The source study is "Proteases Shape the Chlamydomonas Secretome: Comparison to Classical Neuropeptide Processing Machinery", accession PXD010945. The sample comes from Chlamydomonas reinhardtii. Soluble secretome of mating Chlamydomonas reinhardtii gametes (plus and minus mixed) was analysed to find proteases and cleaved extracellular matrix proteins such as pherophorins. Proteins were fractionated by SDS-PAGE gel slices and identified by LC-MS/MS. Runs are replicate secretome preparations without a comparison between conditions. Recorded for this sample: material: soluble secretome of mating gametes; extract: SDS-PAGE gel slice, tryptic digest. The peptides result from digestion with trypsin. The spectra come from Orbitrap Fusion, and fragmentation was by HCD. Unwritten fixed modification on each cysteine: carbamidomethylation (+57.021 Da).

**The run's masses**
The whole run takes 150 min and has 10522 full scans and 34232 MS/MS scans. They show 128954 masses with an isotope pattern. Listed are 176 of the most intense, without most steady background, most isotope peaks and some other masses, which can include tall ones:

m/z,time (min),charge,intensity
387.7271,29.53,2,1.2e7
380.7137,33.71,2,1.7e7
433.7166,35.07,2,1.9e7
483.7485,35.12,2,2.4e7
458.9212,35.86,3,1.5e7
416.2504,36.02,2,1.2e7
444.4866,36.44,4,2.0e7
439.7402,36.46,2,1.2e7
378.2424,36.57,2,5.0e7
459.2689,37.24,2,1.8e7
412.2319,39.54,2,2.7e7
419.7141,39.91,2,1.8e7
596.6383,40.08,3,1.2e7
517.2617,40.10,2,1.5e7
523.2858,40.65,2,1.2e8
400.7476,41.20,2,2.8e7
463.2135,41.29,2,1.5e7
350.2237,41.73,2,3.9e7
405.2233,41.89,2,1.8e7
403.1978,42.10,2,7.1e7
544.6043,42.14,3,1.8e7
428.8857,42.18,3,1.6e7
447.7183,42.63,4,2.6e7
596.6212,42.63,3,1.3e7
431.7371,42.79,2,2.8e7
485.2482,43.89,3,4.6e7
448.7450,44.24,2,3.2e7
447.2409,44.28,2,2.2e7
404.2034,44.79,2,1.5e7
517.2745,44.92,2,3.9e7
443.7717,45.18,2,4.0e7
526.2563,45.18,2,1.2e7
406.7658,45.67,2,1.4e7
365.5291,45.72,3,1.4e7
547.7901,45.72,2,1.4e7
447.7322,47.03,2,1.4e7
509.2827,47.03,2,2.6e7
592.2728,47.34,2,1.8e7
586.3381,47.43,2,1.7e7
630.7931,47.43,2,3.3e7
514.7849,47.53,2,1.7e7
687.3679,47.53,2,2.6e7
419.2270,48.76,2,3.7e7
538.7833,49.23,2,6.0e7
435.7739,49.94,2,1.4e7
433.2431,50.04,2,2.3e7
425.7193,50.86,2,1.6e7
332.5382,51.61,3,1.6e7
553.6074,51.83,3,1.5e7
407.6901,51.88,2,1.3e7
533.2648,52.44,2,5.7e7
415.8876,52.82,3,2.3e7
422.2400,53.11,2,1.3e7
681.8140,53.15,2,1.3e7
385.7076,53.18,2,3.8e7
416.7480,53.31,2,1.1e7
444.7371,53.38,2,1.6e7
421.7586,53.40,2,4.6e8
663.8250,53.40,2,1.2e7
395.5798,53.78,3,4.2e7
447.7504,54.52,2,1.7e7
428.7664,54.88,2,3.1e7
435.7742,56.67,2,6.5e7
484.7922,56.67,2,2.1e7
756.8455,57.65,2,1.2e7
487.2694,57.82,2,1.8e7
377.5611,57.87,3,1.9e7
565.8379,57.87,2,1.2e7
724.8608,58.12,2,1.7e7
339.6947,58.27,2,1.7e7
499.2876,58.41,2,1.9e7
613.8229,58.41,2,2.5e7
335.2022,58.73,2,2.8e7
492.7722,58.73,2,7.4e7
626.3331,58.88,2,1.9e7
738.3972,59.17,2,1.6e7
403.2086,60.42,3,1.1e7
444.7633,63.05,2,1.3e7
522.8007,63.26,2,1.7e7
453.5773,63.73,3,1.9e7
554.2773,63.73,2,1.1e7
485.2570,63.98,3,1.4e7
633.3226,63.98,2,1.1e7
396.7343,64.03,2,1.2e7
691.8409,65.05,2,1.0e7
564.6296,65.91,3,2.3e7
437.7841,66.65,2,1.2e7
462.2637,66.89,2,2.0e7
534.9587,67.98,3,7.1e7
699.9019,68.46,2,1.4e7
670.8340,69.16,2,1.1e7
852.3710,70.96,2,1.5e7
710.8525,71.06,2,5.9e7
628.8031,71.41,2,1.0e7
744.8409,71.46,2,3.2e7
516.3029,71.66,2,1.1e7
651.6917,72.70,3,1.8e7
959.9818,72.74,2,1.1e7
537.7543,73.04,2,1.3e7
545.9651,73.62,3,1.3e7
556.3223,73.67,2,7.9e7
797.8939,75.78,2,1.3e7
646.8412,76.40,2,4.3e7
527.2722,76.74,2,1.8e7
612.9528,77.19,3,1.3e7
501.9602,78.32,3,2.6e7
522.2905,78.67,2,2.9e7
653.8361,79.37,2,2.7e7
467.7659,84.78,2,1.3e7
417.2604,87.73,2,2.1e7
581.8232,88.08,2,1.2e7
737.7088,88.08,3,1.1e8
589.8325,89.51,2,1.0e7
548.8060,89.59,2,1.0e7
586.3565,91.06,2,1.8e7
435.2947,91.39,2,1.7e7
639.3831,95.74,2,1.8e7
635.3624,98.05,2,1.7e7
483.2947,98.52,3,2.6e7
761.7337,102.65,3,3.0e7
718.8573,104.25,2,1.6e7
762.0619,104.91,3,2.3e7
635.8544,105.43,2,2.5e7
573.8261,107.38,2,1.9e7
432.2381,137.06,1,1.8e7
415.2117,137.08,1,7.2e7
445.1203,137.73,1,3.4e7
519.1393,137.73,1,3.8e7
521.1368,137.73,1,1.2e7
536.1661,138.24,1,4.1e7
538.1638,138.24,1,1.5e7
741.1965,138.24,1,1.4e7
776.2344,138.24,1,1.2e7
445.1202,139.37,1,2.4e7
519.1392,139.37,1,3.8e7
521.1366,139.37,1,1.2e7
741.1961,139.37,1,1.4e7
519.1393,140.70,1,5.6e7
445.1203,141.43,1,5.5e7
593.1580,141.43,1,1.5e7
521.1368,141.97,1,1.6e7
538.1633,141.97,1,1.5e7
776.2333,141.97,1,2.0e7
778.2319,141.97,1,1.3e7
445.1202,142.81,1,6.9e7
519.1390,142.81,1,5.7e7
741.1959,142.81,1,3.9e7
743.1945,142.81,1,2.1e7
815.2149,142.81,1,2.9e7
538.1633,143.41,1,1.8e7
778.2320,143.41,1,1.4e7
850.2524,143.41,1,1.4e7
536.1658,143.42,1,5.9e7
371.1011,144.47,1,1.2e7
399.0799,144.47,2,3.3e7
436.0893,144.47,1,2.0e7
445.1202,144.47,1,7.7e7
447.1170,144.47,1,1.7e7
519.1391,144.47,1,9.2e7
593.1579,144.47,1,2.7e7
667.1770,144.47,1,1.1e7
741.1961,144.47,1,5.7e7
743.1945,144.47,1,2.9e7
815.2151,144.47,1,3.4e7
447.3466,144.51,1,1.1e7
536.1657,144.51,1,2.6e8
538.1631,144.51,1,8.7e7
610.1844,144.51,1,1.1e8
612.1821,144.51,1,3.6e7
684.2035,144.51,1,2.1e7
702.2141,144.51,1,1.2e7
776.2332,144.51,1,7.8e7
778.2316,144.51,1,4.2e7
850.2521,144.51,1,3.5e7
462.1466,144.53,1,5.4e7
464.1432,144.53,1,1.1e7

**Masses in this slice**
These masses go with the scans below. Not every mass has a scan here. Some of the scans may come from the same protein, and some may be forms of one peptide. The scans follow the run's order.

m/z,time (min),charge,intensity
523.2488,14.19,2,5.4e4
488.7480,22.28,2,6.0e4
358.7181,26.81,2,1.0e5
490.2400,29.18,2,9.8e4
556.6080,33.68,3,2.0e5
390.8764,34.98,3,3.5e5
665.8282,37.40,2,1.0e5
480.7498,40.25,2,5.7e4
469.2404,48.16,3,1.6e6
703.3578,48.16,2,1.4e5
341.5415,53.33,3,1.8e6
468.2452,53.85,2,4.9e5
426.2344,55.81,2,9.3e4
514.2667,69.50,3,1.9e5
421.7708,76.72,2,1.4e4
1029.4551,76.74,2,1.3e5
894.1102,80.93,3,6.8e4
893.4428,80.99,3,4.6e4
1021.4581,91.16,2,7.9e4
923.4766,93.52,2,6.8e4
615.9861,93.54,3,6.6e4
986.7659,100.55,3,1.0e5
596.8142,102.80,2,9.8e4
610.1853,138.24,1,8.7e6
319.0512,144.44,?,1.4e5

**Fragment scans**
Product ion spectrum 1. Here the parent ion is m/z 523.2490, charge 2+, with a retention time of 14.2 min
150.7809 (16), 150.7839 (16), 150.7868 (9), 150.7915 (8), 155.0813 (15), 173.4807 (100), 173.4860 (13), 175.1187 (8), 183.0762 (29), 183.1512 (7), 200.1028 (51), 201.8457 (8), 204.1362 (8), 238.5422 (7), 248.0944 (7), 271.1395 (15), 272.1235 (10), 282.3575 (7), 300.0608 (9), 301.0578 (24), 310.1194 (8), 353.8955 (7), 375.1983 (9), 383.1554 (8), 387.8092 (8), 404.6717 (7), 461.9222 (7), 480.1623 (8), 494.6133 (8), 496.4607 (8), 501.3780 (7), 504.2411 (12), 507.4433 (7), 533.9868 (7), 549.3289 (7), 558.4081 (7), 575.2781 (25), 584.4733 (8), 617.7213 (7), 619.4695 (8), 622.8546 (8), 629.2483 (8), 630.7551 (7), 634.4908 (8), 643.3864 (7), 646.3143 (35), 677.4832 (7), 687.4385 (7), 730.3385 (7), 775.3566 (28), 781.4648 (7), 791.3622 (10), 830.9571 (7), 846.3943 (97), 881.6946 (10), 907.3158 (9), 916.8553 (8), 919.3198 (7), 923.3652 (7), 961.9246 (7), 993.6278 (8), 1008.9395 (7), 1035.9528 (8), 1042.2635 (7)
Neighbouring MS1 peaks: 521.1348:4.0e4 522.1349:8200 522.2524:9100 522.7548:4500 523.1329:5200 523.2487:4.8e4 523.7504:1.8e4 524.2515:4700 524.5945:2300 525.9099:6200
Peak assignments: y1 175.1187 | y3 375.1983 | y4 504.2411 | y5 575.2781 | y6 646.3143 | y7 775.3566 | y8 846.3943 | b2 200.1028 | b3 271.1395 | b2-NH3 183.0762 | b4-NH3 383.1554 | internal-AEA 272.1235
Candidate sequences: {"AQAEAAEAER": 0.99}

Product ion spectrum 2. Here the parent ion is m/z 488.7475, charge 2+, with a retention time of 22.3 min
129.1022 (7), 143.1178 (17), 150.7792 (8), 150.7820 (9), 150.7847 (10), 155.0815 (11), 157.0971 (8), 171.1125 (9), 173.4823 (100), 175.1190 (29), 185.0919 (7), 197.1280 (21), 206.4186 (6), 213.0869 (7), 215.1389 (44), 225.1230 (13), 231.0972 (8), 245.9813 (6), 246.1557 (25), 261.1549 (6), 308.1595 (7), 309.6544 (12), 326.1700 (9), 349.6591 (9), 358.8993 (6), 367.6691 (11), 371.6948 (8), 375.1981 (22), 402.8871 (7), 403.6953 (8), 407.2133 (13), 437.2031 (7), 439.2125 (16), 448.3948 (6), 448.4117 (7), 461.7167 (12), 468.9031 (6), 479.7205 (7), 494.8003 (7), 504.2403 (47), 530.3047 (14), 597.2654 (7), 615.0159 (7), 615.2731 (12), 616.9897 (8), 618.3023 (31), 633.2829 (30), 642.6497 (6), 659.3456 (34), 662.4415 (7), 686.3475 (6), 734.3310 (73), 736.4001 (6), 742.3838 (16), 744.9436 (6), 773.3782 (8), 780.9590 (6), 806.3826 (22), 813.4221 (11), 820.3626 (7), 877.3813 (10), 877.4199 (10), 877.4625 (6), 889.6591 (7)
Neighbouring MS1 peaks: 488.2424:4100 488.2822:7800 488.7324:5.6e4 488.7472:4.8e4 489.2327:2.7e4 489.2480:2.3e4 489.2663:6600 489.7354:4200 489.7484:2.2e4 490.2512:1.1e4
Peak assignments: y1 175.1190 | y4 530.3047 | y5 659.3456 | y6 806.3826 | y6²⁺ 403.6953 | y7 877.4199 | y7²⁺ 439.2125 | b2 171.1125 | y6-CH4SO 742.3838 | y6-CH4SO²⁺ 371.6948 | y7-CH4SO 813.4221 | y7-CH4SO²⁺ 407.2133 | a2 143.1178
Candidate sequences: {"VAM(ox)ENLQR": 0.99}
Another precursor seems to contribute: ELTEEEAR/2 at m/z 488.73, with y2 246.1557 | y3 375.1981 | y4 504.2403 | y5 633.2829 | y6 734.3310

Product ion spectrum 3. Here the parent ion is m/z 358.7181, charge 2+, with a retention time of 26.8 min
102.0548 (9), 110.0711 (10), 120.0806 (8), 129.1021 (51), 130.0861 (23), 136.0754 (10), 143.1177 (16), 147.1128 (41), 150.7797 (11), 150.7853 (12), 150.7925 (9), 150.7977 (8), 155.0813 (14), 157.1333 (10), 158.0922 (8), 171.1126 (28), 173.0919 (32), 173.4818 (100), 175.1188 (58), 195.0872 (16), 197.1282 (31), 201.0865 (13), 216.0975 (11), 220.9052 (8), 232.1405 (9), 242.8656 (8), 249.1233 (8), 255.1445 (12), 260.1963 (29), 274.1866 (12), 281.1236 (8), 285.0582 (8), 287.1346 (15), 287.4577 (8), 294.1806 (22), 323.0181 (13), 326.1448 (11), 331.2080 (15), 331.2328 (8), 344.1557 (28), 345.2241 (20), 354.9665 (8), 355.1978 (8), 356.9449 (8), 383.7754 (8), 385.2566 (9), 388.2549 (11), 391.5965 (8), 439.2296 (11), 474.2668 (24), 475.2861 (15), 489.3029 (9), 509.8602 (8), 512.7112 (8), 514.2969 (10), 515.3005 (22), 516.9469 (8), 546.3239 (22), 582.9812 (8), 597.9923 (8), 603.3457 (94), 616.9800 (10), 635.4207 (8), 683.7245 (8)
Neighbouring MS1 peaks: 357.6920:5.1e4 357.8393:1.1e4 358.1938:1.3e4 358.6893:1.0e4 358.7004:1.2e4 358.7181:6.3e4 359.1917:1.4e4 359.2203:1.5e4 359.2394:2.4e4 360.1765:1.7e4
Peak assignments: y1 147.1128 | y2 260.1963 | y3 331.2328 | y4 388.2549 | y5 475.2861 | y6 546.3239 | y7 603.3457 | b2 171.1126 | y1-H2O 129.1021 | y1-NH3 130.0861 | b6-H2O 439.2296 | a2 143.1177 | internal-GAS 216.0975 | internal-ASGA 287.1346
Candidate sequences: {"LGASGAIK": 0.99}

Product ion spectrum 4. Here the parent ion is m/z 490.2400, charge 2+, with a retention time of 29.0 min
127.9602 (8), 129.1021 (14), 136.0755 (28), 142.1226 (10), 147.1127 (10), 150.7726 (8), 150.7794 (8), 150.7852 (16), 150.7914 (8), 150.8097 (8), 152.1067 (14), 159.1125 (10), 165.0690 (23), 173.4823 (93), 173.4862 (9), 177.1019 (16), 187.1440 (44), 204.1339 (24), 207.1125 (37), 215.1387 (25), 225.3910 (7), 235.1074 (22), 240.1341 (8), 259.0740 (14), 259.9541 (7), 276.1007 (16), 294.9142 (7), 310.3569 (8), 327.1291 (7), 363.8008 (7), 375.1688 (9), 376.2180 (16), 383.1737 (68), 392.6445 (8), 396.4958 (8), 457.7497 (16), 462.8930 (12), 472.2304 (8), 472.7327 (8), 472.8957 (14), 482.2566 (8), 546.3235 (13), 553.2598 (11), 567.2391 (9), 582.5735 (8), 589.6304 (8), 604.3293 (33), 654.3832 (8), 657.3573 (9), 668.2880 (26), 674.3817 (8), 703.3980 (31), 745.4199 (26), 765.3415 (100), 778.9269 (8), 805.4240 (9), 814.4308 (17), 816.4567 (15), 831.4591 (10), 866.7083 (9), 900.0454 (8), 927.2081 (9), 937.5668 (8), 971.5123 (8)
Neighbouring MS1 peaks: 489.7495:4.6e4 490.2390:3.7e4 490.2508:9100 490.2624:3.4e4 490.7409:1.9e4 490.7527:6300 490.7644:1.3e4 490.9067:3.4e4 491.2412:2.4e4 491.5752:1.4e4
Peak assignments: y1 147.1127 | y4 553.2598 | y5 668.2880 | y6 765.3415 | y6²⁺ 383.1737 | b2 215.1387 | y1-H2O 129.1021 | a2 187.1440 | internal-PDN 327.1291 | immonium Y 136.0755
Candidate sequences: {"LTPDNYEK": 0.99}
Another precursor seems to contribute: M(ox)QVLDTAGK/2 at m/z 489.75, with y2 204.1339 | b2 276.1007 | b3 375.1688 | y4 376.2180 | y6 604.3293 | y7 703.3980 | y8 831.4591

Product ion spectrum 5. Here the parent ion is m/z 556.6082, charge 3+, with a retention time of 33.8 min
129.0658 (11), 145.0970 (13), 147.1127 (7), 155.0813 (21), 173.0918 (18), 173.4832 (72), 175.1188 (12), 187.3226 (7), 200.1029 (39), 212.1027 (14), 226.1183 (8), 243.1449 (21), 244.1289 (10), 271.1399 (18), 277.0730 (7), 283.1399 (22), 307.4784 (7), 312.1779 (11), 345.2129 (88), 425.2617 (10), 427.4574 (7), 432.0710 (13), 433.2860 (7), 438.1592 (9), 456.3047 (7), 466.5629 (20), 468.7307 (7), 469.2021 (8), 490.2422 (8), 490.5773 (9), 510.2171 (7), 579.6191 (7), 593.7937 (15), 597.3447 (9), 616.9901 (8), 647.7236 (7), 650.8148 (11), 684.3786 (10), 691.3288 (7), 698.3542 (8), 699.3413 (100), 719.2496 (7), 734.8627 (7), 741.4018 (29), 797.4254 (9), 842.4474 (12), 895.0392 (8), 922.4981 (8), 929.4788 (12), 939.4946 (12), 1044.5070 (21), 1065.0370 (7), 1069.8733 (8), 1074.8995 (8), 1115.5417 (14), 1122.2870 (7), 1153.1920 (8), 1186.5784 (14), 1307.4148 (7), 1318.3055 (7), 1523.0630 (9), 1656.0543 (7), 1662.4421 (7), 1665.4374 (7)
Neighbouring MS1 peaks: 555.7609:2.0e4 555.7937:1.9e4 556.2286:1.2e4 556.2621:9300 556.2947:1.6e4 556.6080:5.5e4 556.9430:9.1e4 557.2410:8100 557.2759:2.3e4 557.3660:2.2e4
Peak assignments: y1 175.1188 | y2 312.1779 | y3 425.2617 | y5 597.3447 | y6 684.3786 | y7 741.4018 | y8 842.4474 | y9 929.4788 | y10 1044.5070 | y11 1115.5417 | y12 1186.5784 | y12²⁺ 593.7937 | y13²⁺ 650.8148 | y14²⁺ 699.3413 | y15²⁺ 734.8627 | y15³⁺ 490.2422 | b2 129.0658 | b3 200.1029 | b4 271.1399 | a4 243.1449 | internal-APN 283.1399 | internal-PNAAD 469.2021 | y15³⁺ isotope 490.5773
Candidate sequences: {"AGAAPNAADSTGSTALHR": 0.99}

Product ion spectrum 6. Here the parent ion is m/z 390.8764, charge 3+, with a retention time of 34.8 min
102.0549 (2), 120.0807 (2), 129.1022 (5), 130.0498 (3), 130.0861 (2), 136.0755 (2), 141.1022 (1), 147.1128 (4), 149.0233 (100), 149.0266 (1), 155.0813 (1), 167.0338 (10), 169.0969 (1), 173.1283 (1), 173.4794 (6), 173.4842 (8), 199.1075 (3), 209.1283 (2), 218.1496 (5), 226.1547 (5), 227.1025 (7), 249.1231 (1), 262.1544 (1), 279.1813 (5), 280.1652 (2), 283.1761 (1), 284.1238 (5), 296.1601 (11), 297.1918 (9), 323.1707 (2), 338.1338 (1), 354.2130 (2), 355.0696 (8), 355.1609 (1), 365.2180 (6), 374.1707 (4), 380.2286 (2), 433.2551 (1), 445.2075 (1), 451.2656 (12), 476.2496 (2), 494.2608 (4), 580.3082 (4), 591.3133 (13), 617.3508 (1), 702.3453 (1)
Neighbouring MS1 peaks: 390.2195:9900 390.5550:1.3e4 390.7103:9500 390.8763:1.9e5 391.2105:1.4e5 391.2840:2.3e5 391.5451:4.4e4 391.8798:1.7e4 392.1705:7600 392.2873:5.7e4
Peak assignments: y1 147.1128 | y2 218.1496 | y3 365.2180 | y4 494.2608 | y5 591.3133 | y5²⁺ 296.1601 | b2 226.1547 | b3 297.1918 | b5 451.2656 | b6 580.3082 | y1-H2O 129.1022 | y1-NH3 130.0861 | y4-H2O 476.2496 | y6-H2O 702.3453 | b2-NH3 209.1283 | b3-H2O 279.1813 | b3-NH3 280.1652 | b5-H2O 433.2551 | internal-PGE 284.1238 | internal-PAPG 323.1707 | internal-APGE 355.1609 | internal-PEF 374.1707 | internal-PEFA 445.2075 | immonium E 102.0549 | immonium F 120.0807
Candidate sequences: {"KPAPGEPEFAK": 0.99}

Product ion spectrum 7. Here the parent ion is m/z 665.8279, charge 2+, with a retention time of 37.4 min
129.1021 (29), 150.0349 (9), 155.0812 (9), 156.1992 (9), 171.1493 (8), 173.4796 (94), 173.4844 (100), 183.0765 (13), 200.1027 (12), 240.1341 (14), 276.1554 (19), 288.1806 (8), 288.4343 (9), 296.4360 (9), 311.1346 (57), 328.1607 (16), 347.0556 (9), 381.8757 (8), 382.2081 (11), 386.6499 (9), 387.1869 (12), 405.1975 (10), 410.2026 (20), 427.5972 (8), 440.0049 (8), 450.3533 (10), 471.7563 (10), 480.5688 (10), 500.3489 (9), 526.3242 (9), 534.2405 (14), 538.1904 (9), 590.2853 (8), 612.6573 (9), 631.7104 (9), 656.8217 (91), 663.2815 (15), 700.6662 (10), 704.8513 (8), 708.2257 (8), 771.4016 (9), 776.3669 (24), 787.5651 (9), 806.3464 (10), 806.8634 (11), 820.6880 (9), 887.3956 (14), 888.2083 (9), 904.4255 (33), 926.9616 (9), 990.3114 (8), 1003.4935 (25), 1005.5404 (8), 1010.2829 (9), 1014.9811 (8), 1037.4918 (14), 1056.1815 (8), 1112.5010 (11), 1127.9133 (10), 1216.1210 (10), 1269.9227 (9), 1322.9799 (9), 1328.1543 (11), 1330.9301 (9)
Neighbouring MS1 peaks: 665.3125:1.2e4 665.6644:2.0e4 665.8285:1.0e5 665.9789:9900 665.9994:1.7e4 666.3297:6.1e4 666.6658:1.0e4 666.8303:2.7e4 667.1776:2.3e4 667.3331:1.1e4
Peak assignments: y2 276.1554 | y3 405.1975 | y4 534.2405 | y5 663.2815 | y6 776.3669 | y7 904.4255 | y8 1003.4935 | b2 200.1027 | b3 328.1607 | y3-H2O 387.1869 | y7-NH3 887.3956 | b2-NH3 183.0765 | b3-NH3 311.1346 | b4-NH3 410.2026 | b9-H2O 1037.4918 | precursor-H2O²⁺ 656.8217
Candidate sequences: {"QAQVQIEEEKE": 0.99}

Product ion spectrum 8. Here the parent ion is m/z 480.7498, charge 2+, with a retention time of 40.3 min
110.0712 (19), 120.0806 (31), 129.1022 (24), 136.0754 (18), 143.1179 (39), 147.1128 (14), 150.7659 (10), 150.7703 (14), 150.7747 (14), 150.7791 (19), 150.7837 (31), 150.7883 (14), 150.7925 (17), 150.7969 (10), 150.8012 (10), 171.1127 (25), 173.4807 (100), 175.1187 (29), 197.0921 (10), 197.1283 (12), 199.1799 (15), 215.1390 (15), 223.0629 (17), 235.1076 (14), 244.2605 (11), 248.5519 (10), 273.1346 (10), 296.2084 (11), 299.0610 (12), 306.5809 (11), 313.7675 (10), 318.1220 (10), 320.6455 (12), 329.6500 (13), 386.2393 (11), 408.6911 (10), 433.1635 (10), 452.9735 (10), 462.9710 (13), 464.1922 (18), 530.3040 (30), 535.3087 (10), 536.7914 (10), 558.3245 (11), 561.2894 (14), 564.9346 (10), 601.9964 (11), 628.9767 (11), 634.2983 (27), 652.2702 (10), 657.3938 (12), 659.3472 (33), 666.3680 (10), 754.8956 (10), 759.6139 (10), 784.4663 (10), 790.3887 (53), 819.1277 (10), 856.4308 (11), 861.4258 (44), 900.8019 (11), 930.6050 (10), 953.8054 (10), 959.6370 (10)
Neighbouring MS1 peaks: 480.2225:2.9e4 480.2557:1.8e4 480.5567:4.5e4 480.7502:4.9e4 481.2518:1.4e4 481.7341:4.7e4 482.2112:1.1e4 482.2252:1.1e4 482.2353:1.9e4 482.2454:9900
Against scan 2, this peptide measures about 16.00 Da lighter. Shared peaks include that scan's b2, y1, y4 and y5. Shifted by that mass: that scan's y6 to 790.3887, y7 to 861.4258.
Peak assignments: y1 175.1187 | y4 530.3040 | y5 659.3472 | y6 790.3887 | y7 861.4258 | b2 171.1127 | a2 143.1179
Candidate sequences: {"VAMENLQR": 0.99}

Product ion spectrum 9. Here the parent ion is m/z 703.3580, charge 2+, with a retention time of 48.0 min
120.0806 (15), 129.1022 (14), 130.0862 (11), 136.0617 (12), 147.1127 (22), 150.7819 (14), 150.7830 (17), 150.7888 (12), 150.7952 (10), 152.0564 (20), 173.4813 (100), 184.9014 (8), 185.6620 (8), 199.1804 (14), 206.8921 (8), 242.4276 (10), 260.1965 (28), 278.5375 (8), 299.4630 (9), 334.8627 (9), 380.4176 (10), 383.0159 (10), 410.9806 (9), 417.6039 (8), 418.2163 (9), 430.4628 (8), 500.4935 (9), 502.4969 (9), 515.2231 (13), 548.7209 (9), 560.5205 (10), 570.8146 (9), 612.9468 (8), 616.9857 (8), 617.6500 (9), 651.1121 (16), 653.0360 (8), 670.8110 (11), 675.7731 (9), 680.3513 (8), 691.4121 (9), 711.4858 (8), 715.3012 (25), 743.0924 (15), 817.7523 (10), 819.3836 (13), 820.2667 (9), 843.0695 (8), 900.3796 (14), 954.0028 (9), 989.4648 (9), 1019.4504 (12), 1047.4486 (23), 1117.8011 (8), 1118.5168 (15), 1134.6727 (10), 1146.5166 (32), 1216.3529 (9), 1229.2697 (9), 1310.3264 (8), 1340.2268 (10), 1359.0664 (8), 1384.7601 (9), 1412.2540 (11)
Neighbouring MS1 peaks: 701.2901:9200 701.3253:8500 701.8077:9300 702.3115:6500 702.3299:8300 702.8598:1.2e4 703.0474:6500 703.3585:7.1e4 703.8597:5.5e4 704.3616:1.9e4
Peak assignments: y1 147.1127 | y2 260.1965 | y6 691.4121 | b6 715.3012 | b8 900.3796 | b9 1047.4486 | b10 1146.5166 | y1-H2O 129.1022 | y1-NH3 130.0862 | b9-H2O²⁺ 515.2231 | a9 1019.4504 | a10 1118.5168 | immonium F 120.0806
Candidate sequences: {"EANREDQGFVIK": 0.90}

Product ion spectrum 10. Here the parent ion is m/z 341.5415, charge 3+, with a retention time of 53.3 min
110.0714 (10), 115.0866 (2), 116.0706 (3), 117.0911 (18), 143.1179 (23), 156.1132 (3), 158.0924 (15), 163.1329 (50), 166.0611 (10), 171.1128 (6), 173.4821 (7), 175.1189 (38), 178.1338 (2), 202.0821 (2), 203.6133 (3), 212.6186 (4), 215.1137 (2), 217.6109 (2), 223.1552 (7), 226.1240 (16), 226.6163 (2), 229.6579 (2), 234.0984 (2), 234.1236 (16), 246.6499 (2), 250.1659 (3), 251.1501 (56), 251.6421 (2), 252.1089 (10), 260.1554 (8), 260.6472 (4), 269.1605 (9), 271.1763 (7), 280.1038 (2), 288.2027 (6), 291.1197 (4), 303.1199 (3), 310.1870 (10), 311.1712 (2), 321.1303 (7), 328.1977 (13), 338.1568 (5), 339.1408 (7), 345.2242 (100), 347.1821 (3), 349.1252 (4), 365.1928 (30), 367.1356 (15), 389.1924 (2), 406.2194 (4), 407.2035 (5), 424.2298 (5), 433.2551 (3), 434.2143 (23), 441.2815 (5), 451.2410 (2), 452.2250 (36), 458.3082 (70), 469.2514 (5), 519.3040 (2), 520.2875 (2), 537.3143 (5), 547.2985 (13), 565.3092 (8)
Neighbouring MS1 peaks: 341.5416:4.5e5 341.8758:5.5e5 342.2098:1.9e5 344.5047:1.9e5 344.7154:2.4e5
Peak assignments: y1 175.1189 | y2 288.2027 | y3 345.2242 | y4 458.3082 | y4²⁺ 229.6579 | b2 251.1501 | b3 365.1928 | b4 452.2250 | b4²⁺ 226.6163 | b5 565.3092 | y1-NH3 158.0924 | y2-NH3 271.1763 | y3-NH3 328.1977 | y4-NH3 441.2815 | b3-H2O 347.1821 | b4-H2O 434.2143 | b4-H2O²⁺ 217.6109 | b5-H2O 547.2985 | a2 223.1552 | a4 424.2298 | a5 537.3143 | internal-IG-CO 143.1179 | internal-IG 171.1128 | internal-NS 202.0821 | internal-HN 252.1089 | internal-HNS-H2O 321.1303 | internal-HNS 339.1408 | immonium H 110.0714
Candidate sequences: {"IHNSIIGIR": 0.99}

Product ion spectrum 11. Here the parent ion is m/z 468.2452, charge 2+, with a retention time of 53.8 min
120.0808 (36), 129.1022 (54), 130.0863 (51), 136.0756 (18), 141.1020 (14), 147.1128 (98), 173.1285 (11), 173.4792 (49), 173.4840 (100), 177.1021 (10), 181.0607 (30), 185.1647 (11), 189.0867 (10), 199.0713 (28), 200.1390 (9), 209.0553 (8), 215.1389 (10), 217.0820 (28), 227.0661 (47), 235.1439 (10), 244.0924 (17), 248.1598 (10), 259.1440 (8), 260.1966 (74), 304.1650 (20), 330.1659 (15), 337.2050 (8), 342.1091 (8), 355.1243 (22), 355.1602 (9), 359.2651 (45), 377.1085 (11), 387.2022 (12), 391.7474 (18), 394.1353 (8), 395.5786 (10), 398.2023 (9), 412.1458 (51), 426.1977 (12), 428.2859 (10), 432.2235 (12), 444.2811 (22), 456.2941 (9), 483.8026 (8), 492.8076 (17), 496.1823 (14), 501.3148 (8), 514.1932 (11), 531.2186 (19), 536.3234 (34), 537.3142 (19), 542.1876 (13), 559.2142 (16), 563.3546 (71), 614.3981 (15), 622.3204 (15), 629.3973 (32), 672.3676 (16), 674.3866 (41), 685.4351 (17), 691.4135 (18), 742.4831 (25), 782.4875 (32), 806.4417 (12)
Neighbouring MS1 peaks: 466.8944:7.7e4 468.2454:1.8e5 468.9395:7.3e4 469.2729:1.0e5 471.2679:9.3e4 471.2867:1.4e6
Compared with scan 9, this peptide measures about 470.23 Da lighter. Recurring here: that scan's y1, y2 and y6.
Peak assignments: y1 147.1128 | y2 260.1966 | y3 359.2651 | y5 563.3546 | y6 691.4135 | y7 806.4417 | y1-H2O 129.1022 | y1-NH3 130.0863 | y6-NH3 674.3866 | b2-H2O 227.0661 | b3-H2O 355.1243 | b4-H2O 412.1458 | b5-H2O 559.2142 | a2 217.0820 | internal-DQ 244.0924 | internal-GFV 304.1650 | internal-QGFV 432.2235 | immonium F 120.0808
Candidate sequences: {"EDQGFVIK": 0.99}

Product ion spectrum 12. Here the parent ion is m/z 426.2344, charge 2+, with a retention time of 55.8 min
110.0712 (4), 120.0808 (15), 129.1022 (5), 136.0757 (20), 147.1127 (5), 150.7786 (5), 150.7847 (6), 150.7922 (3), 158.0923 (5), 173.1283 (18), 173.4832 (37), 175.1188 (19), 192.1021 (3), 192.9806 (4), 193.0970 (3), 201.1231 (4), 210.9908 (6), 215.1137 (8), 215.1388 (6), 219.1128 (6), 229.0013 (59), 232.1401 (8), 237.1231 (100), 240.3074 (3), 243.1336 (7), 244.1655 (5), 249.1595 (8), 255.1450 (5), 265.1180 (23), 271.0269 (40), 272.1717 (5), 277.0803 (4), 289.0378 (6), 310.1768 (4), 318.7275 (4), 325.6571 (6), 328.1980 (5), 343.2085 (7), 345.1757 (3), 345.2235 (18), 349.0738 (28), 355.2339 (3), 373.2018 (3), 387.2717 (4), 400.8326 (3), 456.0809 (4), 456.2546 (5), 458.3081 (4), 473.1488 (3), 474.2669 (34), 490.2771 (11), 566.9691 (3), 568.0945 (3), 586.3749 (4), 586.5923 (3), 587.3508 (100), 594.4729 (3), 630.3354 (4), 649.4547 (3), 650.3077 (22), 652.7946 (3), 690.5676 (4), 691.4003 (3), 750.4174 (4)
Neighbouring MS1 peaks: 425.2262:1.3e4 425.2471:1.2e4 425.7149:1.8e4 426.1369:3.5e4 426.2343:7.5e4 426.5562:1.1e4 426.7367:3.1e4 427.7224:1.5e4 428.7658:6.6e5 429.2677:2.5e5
Peak assignments: y1 175.1188 | y2 232.1401 | y3 345.2235 | y4 474.2669 | y5 587.3508 | y6 750.4174 | b2 265.1180 | y1-NH3 158.0923 | y2-NH3 215.1137 | y3-NH3 328.1980 | y4-H2O 456.2546 | a2 237.1231 | internal-IE-CO 215.1388 | internal-IE 243.1336 | immonium Y 136.0757
Candidate sequences: {"TYIELGR": 0.99}

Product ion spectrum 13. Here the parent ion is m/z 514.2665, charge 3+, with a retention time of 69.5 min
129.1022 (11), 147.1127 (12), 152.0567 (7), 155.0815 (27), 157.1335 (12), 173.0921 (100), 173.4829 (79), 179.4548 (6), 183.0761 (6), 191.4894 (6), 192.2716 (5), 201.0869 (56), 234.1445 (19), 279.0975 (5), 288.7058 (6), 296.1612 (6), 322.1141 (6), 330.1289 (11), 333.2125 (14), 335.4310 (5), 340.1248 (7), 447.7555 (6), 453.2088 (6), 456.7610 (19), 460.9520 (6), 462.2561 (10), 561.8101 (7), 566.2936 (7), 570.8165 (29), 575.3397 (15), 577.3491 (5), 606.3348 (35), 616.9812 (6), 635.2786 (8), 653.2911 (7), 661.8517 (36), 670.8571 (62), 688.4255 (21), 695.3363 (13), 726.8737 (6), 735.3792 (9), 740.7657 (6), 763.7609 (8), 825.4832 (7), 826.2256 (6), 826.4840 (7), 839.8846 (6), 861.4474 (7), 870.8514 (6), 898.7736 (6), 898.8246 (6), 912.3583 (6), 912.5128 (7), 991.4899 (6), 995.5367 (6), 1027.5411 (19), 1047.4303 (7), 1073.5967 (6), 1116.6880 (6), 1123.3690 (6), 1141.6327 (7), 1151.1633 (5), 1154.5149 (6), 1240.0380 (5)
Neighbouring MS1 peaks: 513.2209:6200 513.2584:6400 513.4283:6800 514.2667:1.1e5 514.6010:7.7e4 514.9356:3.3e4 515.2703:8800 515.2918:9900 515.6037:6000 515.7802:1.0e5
Peak assignments: y1 147.1127 | y2 234.1445 | y3 333.2125 | y4 462.2561 | y5 575.3397 | y6 688.4255 | y7 825.4832 | y8 912.5128 | y8²⁺ 456.7610 | y9 1027.5411 | y10²⁺ 570.8165 | y11²⁺ 606.3348 | y12²⁺ 670.8571 | y13²⁺ 735.3792 | b2 201.0869 | b3 330.1289 | y1-H2O 129.1022 | y8-H2O²⁺ 447.7555 | y10-H2O²⁺ 561.8101 | y12-H2O²⁺ 661.8517 | b2-H2O 183.0761 | a2 173.0921 | internal-DSH-H2O 322.1141 | internal-DSH 340.1248 | internal-IDSH 453.2088 | y7 isotope 826.4840
Candidate sequences: {"AEEAIDSHLLEVSK": 0.99}

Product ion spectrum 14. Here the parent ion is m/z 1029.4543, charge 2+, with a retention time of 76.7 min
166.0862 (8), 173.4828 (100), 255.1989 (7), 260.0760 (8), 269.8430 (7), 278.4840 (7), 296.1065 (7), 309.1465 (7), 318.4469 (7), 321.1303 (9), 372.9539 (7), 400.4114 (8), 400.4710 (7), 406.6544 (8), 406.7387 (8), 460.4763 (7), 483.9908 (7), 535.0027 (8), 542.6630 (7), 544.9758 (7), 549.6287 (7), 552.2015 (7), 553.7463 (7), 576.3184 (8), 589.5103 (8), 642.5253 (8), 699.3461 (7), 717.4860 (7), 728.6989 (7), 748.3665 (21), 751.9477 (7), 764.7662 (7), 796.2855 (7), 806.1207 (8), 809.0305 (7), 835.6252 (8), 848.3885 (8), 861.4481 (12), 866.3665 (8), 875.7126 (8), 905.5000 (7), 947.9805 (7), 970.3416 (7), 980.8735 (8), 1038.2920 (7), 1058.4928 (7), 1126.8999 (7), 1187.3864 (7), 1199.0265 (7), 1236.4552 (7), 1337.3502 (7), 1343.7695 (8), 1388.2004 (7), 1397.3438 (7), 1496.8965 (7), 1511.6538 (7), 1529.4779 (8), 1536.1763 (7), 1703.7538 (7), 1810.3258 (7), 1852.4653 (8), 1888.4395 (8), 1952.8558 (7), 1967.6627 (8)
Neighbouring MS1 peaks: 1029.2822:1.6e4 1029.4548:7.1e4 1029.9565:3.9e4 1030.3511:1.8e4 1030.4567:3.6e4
Peak assignments: y5 576.3184 | y7 748.3665 | y8 861.4481
Candidate sequences: {"VM(ox)DCDVNM(ox)SIIGDGCVIK": 0.60, "something else": 0.40}

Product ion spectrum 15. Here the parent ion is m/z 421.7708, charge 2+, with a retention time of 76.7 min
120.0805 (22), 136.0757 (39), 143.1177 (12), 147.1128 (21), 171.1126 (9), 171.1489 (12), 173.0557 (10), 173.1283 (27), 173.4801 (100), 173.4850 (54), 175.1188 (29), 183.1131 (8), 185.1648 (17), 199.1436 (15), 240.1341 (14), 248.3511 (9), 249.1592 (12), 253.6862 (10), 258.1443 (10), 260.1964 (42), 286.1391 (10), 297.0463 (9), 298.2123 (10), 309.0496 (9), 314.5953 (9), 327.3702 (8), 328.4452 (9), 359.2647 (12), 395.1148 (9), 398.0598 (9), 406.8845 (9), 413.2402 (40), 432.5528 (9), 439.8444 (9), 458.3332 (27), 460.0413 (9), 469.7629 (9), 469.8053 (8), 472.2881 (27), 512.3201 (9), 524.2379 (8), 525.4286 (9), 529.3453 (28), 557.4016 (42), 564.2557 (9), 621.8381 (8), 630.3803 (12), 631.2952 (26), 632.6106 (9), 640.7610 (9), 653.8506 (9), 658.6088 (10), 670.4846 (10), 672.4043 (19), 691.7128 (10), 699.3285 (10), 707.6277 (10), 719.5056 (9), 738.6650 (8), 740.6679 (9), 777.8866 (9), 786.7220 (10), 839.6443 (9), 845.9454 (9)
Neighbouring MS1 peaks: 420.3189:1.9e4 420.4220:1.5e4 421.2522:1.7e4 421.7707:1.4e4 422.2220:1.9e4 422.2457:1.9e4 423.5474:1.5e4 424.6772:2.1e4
Peak assignments: y1 147.1128 | y2 260.1964 | y3 359.2647 | y4 458.3332 | y5 557.4016 | y6 670.4846 | b2 173.0557 | b3 286.1391 | a3 258.1443
Candidate sequences: {"DGIVVVIK": 0.99}

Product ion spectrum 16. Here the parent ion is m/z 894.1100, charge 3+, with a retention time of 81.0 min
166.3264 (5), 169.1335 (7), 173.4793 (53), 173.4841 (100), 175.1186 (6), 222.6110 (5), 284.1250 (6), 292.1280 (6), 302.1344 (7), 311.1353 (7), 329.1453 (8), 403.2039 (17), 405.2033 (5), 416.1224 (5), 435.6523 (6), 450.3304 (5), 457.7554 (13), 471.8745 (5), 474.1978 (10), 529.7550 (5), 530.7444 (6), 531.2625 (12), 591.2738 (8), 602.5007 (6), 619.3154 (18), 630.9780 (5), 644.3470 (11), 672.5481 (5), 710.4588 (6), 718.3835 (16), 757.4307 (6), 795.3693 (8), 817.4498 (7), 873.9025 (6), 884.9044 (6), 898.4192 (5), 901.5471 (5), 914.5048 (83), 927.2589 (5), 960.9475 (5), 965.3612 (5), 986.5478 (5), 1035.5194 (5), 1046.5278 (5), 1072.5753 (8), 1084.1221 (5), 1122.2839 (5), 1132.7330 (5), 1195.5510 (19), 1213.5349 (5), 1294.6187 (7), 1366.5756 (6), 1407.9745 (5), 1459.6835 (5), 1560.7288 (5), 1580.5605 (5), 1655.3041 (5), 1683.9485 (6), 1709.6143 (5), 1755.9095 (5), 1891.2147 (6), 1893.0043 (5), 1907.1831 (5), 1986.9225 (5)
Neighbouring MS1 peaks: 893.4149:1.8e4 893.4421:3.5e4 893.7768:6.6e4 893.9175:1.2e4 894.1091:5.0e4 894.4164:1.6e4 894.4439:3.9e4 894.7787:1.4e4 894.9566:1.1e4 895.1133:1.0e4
Peak assignments: y1 175.1186 | y7 619.3154 | y8 718.3835 | y9 817.4498 | y10 914.5048 | y10²⁺ 457.7554 | y12 1072.5753 | b3 302.1344 | y21-NH3 1986.9225 | b3-H2O 284.1250 | b17-H2O²⁺ 873.9025
Candidate sequences: {"TAEIFLSHSTIDSGM(ox)SAPVVGASSAAR picked at isotope +2": 0.90}

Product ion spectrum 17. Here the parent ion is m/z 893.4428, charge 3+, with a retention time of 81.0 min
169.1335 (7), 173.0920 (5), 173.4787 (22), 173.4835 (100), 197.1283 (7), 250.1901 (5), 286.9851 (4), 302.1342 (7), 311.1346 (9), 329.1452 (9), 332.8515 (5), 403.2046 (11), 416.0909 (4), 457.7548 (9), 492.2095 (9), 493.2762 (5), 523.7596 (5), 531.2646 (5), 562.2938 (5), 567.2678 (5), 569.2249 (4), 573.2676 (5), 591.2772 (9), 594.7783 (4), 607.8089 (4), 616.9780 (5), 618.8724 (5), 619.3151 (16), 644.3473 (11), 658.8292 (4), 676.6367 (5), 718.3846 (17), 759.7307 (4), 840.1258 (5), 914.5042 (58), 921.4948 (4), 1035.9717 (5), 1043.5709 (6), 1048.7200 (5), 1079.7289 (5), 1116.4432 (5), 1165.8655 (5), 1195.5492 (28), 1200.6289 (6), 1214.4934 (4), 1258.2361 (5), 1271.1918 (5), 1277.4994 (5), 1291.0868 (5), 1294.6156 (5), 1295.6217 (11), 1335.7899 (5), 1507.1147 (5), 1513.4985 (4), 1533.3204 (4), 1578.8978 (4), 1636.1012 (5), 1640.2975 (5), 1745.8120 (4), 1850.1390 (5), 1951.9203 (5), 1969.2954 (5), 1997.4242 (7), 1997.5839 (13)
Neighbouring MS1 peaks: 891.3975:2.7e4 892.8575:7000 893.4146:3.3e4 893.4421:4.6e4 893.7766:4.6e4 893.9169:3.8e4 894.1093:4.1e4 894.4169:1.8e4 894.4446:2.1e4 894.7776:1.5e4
Peak assignments: y7 619.3151 | y8 718.3846 | y10 914.5042 | y10²⁺ 457.7548 | y11²⁺ 493.2762 | b2 173.0920 | b3 302.1342 | b11 1200.6289
Candidate sequences: {"TAEIFLSHSTIDSGM(ox)SAPVVGASSAAR": 0.90}

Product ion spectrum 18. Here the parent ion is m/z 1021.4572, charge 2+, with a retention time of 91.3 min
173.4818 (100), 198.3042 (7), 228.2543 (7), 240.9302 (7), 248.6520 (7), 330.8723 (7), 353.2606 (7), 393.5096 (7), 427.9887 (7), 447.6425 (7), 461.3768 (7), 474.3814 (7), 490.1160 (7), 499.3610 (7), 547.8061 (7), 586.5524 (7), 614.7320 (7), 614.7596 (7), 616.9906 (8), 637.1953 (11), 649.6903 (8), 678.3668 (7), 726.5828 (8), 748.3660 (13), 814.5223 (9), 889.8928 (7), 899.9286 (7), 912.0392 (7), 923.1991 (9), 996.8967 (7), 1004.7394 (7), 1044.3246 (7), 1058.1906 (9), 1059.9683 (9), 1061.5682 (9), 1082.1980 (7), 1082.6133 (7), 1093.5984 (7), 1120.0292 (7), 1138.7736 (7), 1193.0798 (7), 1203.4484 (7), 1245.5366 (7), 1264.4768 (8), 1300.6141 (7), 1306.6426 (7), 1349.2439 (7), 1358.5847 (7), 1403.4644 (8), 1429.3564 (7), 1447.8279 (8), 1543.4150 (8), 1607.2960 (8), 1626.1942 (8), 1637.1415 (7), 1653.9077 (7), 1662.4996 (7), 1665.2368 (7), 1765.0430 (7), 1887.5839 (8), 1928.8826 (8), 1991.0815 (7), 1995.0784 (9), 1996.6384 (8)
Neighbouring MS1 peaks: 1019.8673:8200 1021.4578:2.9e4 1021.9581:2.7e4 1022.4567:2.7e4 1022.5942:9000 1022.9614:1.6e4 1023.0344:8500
Peak assignments: y7 748.3660 | y10 1061.5682 | y12 1306.6426 | b5 637.1953 | y16-NH3²⁺ 889.8928
Candidate sequences: {"VM(ox)DCDVNMSIIGDGCVIK": 0.60, "something else": 0.40}

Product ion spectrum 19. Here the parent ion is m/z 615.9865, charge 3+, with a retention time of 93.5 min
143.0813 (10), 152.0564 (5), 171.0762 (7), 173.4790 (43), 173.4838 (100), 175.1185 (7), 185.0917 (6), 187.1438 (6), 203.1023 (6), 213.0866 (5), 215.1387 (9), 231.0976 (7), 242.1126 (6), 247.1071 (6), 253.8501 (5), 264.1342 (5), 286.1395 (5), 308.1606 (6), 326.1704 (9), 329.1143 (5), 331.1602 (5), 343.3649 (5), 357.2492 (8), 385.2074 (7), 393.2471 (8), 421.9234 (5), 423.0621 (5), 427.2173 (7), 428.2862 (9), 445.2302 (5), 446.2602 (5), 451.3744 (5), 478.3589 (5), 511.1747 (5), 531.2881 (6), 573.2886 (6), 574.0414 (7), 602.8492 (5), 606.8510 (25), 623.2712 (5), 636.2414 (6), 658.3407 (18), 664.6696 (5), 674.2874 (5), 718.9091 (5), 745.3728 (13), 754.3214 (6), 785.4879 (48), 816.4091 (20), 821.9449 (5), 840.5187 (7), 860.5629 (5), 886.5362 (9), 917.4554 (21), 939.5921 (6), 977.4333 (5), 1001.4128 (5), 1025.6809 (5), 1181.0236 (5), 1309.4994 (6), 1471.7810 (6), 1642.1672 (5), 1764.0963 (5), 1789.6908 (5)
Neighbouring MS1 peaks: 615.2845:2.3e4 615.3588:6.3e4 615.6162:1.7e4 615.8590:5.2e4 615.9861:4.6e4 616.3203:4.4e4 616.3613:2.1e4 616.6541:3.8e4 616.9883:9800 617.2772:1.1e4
Peak assignments: y4 446.2602 | y6 658.3407 | y7 745.3728 | y9 917.4554 | b4 331.1602 | b6 573.2886 | b9 816.4091 | b2-H2O 171.0762 | b3-H2O 242.1126
Candidate sequences: {"STAAEIVSGLTASPDGIEK": 0.90}

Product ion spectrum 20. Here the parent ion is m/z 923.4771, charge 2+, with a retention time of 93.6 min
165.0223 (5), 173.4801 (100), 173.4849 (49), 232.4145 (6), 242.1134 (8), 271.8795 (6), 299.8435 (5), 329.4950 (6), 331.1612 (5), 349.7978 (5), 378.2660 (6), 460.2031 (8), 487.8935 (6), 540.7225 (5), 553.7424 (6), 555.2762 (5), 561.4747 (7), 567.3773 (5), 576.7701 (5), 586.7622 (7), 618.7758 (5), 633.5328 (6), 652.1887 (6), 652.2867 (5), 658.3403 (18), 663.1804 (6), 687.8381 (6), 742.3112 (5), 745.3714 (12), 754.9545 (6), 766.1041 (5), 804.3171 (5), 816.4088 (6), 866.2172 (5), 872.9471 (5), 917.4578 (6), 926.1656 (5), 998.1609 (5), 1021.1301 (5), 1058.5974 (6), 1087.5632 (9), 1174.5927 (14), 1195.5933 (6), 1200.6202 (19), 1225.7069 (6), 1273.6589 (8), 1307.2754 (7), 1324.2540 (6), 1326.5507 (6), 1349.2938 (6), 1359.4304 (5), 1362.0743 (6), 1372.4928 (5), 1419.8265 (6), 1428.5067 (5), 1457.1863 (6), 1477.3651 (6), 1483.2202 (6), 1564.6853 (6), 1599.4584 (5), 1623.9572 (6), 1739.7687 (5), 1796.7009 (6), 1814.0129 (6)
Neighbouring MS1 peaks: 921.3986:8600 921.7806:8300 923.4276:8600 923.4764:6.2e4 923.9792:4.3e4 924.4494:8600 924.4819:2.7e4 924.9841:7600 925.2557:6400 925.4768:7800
Same neutral mass as scan 19, in a different charge state and at about the same time. Recurring here: that scan's b4, b9, y6, y7 and y9.
Peak assignments: y6 658.3403 | y7 745.3714 | y9 917.4578 | y11 1087.5632 | y12 1174.5927 | y13 1273.6589 | b4 331.1612 | b5 460.2031 | b9 816.4088 | b3-H2O 242.1134 | b6-H2O 555.2762
Candidate sequences: {"STAAEIVSGLTASPDGIEK": 0.99}

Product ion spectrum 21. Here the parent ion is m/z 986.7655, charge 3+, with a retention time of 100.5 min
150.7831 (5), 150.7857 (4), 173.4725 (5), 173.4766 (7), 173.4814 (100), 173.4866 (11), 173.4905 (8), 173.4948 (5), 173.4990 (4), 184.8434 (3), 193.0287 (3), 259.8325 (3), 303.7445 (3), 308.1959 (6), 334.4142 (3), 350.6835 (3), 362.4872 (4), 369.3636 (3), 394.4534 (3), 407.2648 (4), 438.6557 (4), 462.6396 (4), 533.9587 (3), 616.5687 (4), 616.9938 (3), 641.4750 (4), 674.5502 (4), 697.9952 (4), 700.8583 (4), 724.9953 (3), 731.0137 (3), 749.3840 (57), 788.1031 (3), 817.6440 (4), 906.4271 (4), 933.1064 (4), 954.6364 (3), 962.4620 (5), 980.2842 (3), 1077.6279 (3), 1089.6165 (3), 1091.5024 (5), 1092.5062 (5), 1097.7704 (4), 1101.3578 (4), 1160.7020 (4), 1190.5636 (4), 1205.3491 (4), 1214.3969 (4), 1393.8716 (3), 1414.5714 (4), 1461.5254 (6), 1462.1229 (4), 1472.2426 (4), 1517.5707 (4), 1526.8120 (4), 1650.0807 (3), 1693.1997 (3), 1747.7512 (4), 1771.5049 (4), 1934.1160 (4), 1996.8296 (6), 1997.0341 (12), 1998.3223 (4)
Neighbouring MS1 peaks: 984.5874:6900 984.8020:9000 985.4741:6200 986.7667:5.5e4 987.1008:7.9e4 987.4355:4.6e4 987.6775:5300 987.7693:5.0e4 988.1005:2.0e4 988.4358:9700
Peak assignments: y9 962.4620 | y10 1091.5024 | y11 1190.5636 | y13²⁺ 700.8583 | y14²⁺ 749.3840 | b16 1461.5254 | b21 1996.8296 | internal-LPP 308.1959 | internal-PPLV 407.2648 | y10 isotope 1092.5062
Candidate sequences: {"GSGGGDDDEEAGGEDLPPLVECDAAADIVK": 0.60, "something else": 0.40}

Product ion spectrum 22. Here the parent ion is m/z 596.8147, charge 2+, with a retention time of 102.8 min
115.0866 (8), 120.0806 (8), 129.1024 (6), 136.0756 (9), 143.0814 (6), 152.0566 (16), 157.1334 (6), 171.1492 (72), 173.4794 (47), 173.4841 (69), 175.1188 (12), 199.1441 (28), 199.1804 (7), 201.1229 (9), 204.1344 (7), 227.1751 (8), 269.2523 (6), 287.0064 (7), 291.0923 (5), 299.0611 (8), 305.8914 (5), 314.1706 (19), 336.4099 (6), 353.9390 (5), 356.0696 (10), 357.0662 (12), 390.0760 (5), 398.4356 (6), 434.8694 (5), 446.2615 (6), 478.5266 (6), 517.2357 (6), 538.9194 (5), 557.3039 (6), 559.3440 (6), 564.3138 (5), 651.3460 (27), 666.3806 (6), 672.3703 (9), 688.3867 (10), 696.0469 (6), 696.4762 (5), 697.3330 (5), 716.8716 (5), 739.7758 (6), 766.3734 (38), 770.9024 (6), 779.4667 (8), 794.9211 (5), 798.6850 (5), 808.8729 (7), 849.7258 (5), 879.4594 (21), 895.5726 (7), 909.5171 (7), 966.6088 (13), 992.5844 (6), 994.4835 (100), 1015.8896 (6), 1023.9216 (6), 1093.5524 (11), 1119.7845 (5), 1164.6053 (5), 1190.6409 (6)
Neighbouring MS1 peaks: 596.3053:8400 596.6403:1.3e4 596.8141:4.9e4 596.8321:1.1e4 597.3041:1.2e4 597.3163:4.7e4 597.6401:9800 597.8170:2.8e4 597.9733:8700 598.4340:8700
Peak assignments: y1 175.1188 | y4 564.3138 | y5 651.3460 | y6 766.3734 | y7 879.4594 | y8 994.4835 | y9 1093.5524 | b2 199.1441 | b3 314.1706 | a2 171.1492 | immonium F 120.0806
Candidate sequences: {"VVDLDSFLER": 0.99}

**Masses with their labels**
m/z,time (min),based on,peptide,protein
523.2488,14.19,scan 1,AQAEAAEAER,MI domain-containing protein (A0A2K3CNL9)
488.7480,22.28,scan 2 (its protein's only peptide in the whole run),VAM(ox)ENLQR,Ribosome-binding factor A (A0A2K3E3V8) (rests on one peptide)
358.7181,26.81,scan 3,LGASGAIK,Protein HGH1 homolog (A8IGB6)
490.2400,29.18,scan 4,LTPDNYEK,MI domain-containing protein (A0A2K3CNL9)
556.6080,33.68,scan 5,AGAAPNAADSTGSTALHR,Uncharacterized protein (A8JGU6)
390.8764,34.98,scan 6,KPAPGEPEFAK,Biotin carboxyl carrier protein of acetyl-CoA carboxylase (A8JDA7)
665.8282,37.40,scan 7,QAQVQIEEEKE,Protein HGH1 homolog (A8IGB6)
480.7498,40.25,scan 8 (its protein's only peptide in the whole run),VAMENLQR,Ribosome-binding factor A (A0A2K3E3V8) (rests on one peptide)
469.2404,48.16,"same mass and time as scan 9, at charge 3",EANREDQGFVIK,STA6
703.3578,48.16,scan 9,EANREDQGFVIK,STA6
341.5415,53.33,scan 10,IHNSIIGIR,STA6
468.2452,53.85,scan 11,EDQGFVIK,STA6
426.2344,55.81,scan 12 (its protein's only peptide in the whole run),TYIELGR,Uncharacterized protein (A0A2K3DLW7) (rests on one peptide)
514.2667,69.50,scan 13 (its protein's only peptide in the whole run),AEEAIDSHLLEVSK,Repressor of RNA polymerase III transcription (A0A2K3DGS6) (rests on one peptide)
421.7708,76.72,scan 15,DGIVVVIK,STA6
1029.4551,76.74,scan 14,VM(ox)DCDVNM(ox)SIIGDGCVIK (uncertain),"STA6, if the peptide is right"
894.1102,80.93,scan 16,TAEIFLSHSTIDSGM(ox)SAPVVGASSAAR picked at isotope +2,Protein HGH1 homolog (A8IGB6)
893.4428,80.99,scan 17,TAEIFLSHSTIDSGM(ox)SAPVVGASSAAR,Protein HGH1 homolog (A8IGB6)
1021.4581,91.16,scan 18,VM(ox)DCDVNMSIIGDGCVIK (uncertain),"STA6, if the peptide is right"
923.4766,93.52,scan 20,STAAEIVSGLTASPDGIEK,Protein HGH1 homolog (A8IGB6)
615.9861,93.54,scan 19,STAAEIVSGLTASPDGIEK,Protein HGH1 homolog (A8IGB6)
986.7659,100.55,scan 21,GSGGGDDDEEAGGEDLPPLVECDAAADIVK (uncertain),"MI domain-containing protein (A0A2K3CNL9), if the peptide is right"
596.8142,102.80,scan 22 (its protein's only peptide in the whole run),VVDLDSFLER,Phospholipase B-like (A0A2K3E2Z7) (rests on one peptide)
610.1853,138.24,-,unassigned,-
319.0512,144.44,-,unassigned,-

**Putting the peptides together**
- Scans 1 and 4: 2 peptides of MI domain-containing protein (CHLRE_17g696250v5, A0A2K3CNL9). These scans cover residues 1126-1133 and 1277-1286 of its 1774 residues. Scan 21 may belong here too.
- Scans 3, 7, 16, 17, 19 and 20: 4 peptides of Protein HGH1 homolog (CHLRE_10g437100v5, A8IGB6). These scans cover residues 20-38, 201-208, 298-324 and 334-344 of its 344 residues.
- Scans 9, 10, 11 and 15: 4 peptides of Glucose-1-phosphate adenylyltransferase (STA6, Q9LLL6). These scans cover residues 409-417 and 485-504 of its 514 residues. Scans 14 and 18 may belong here too.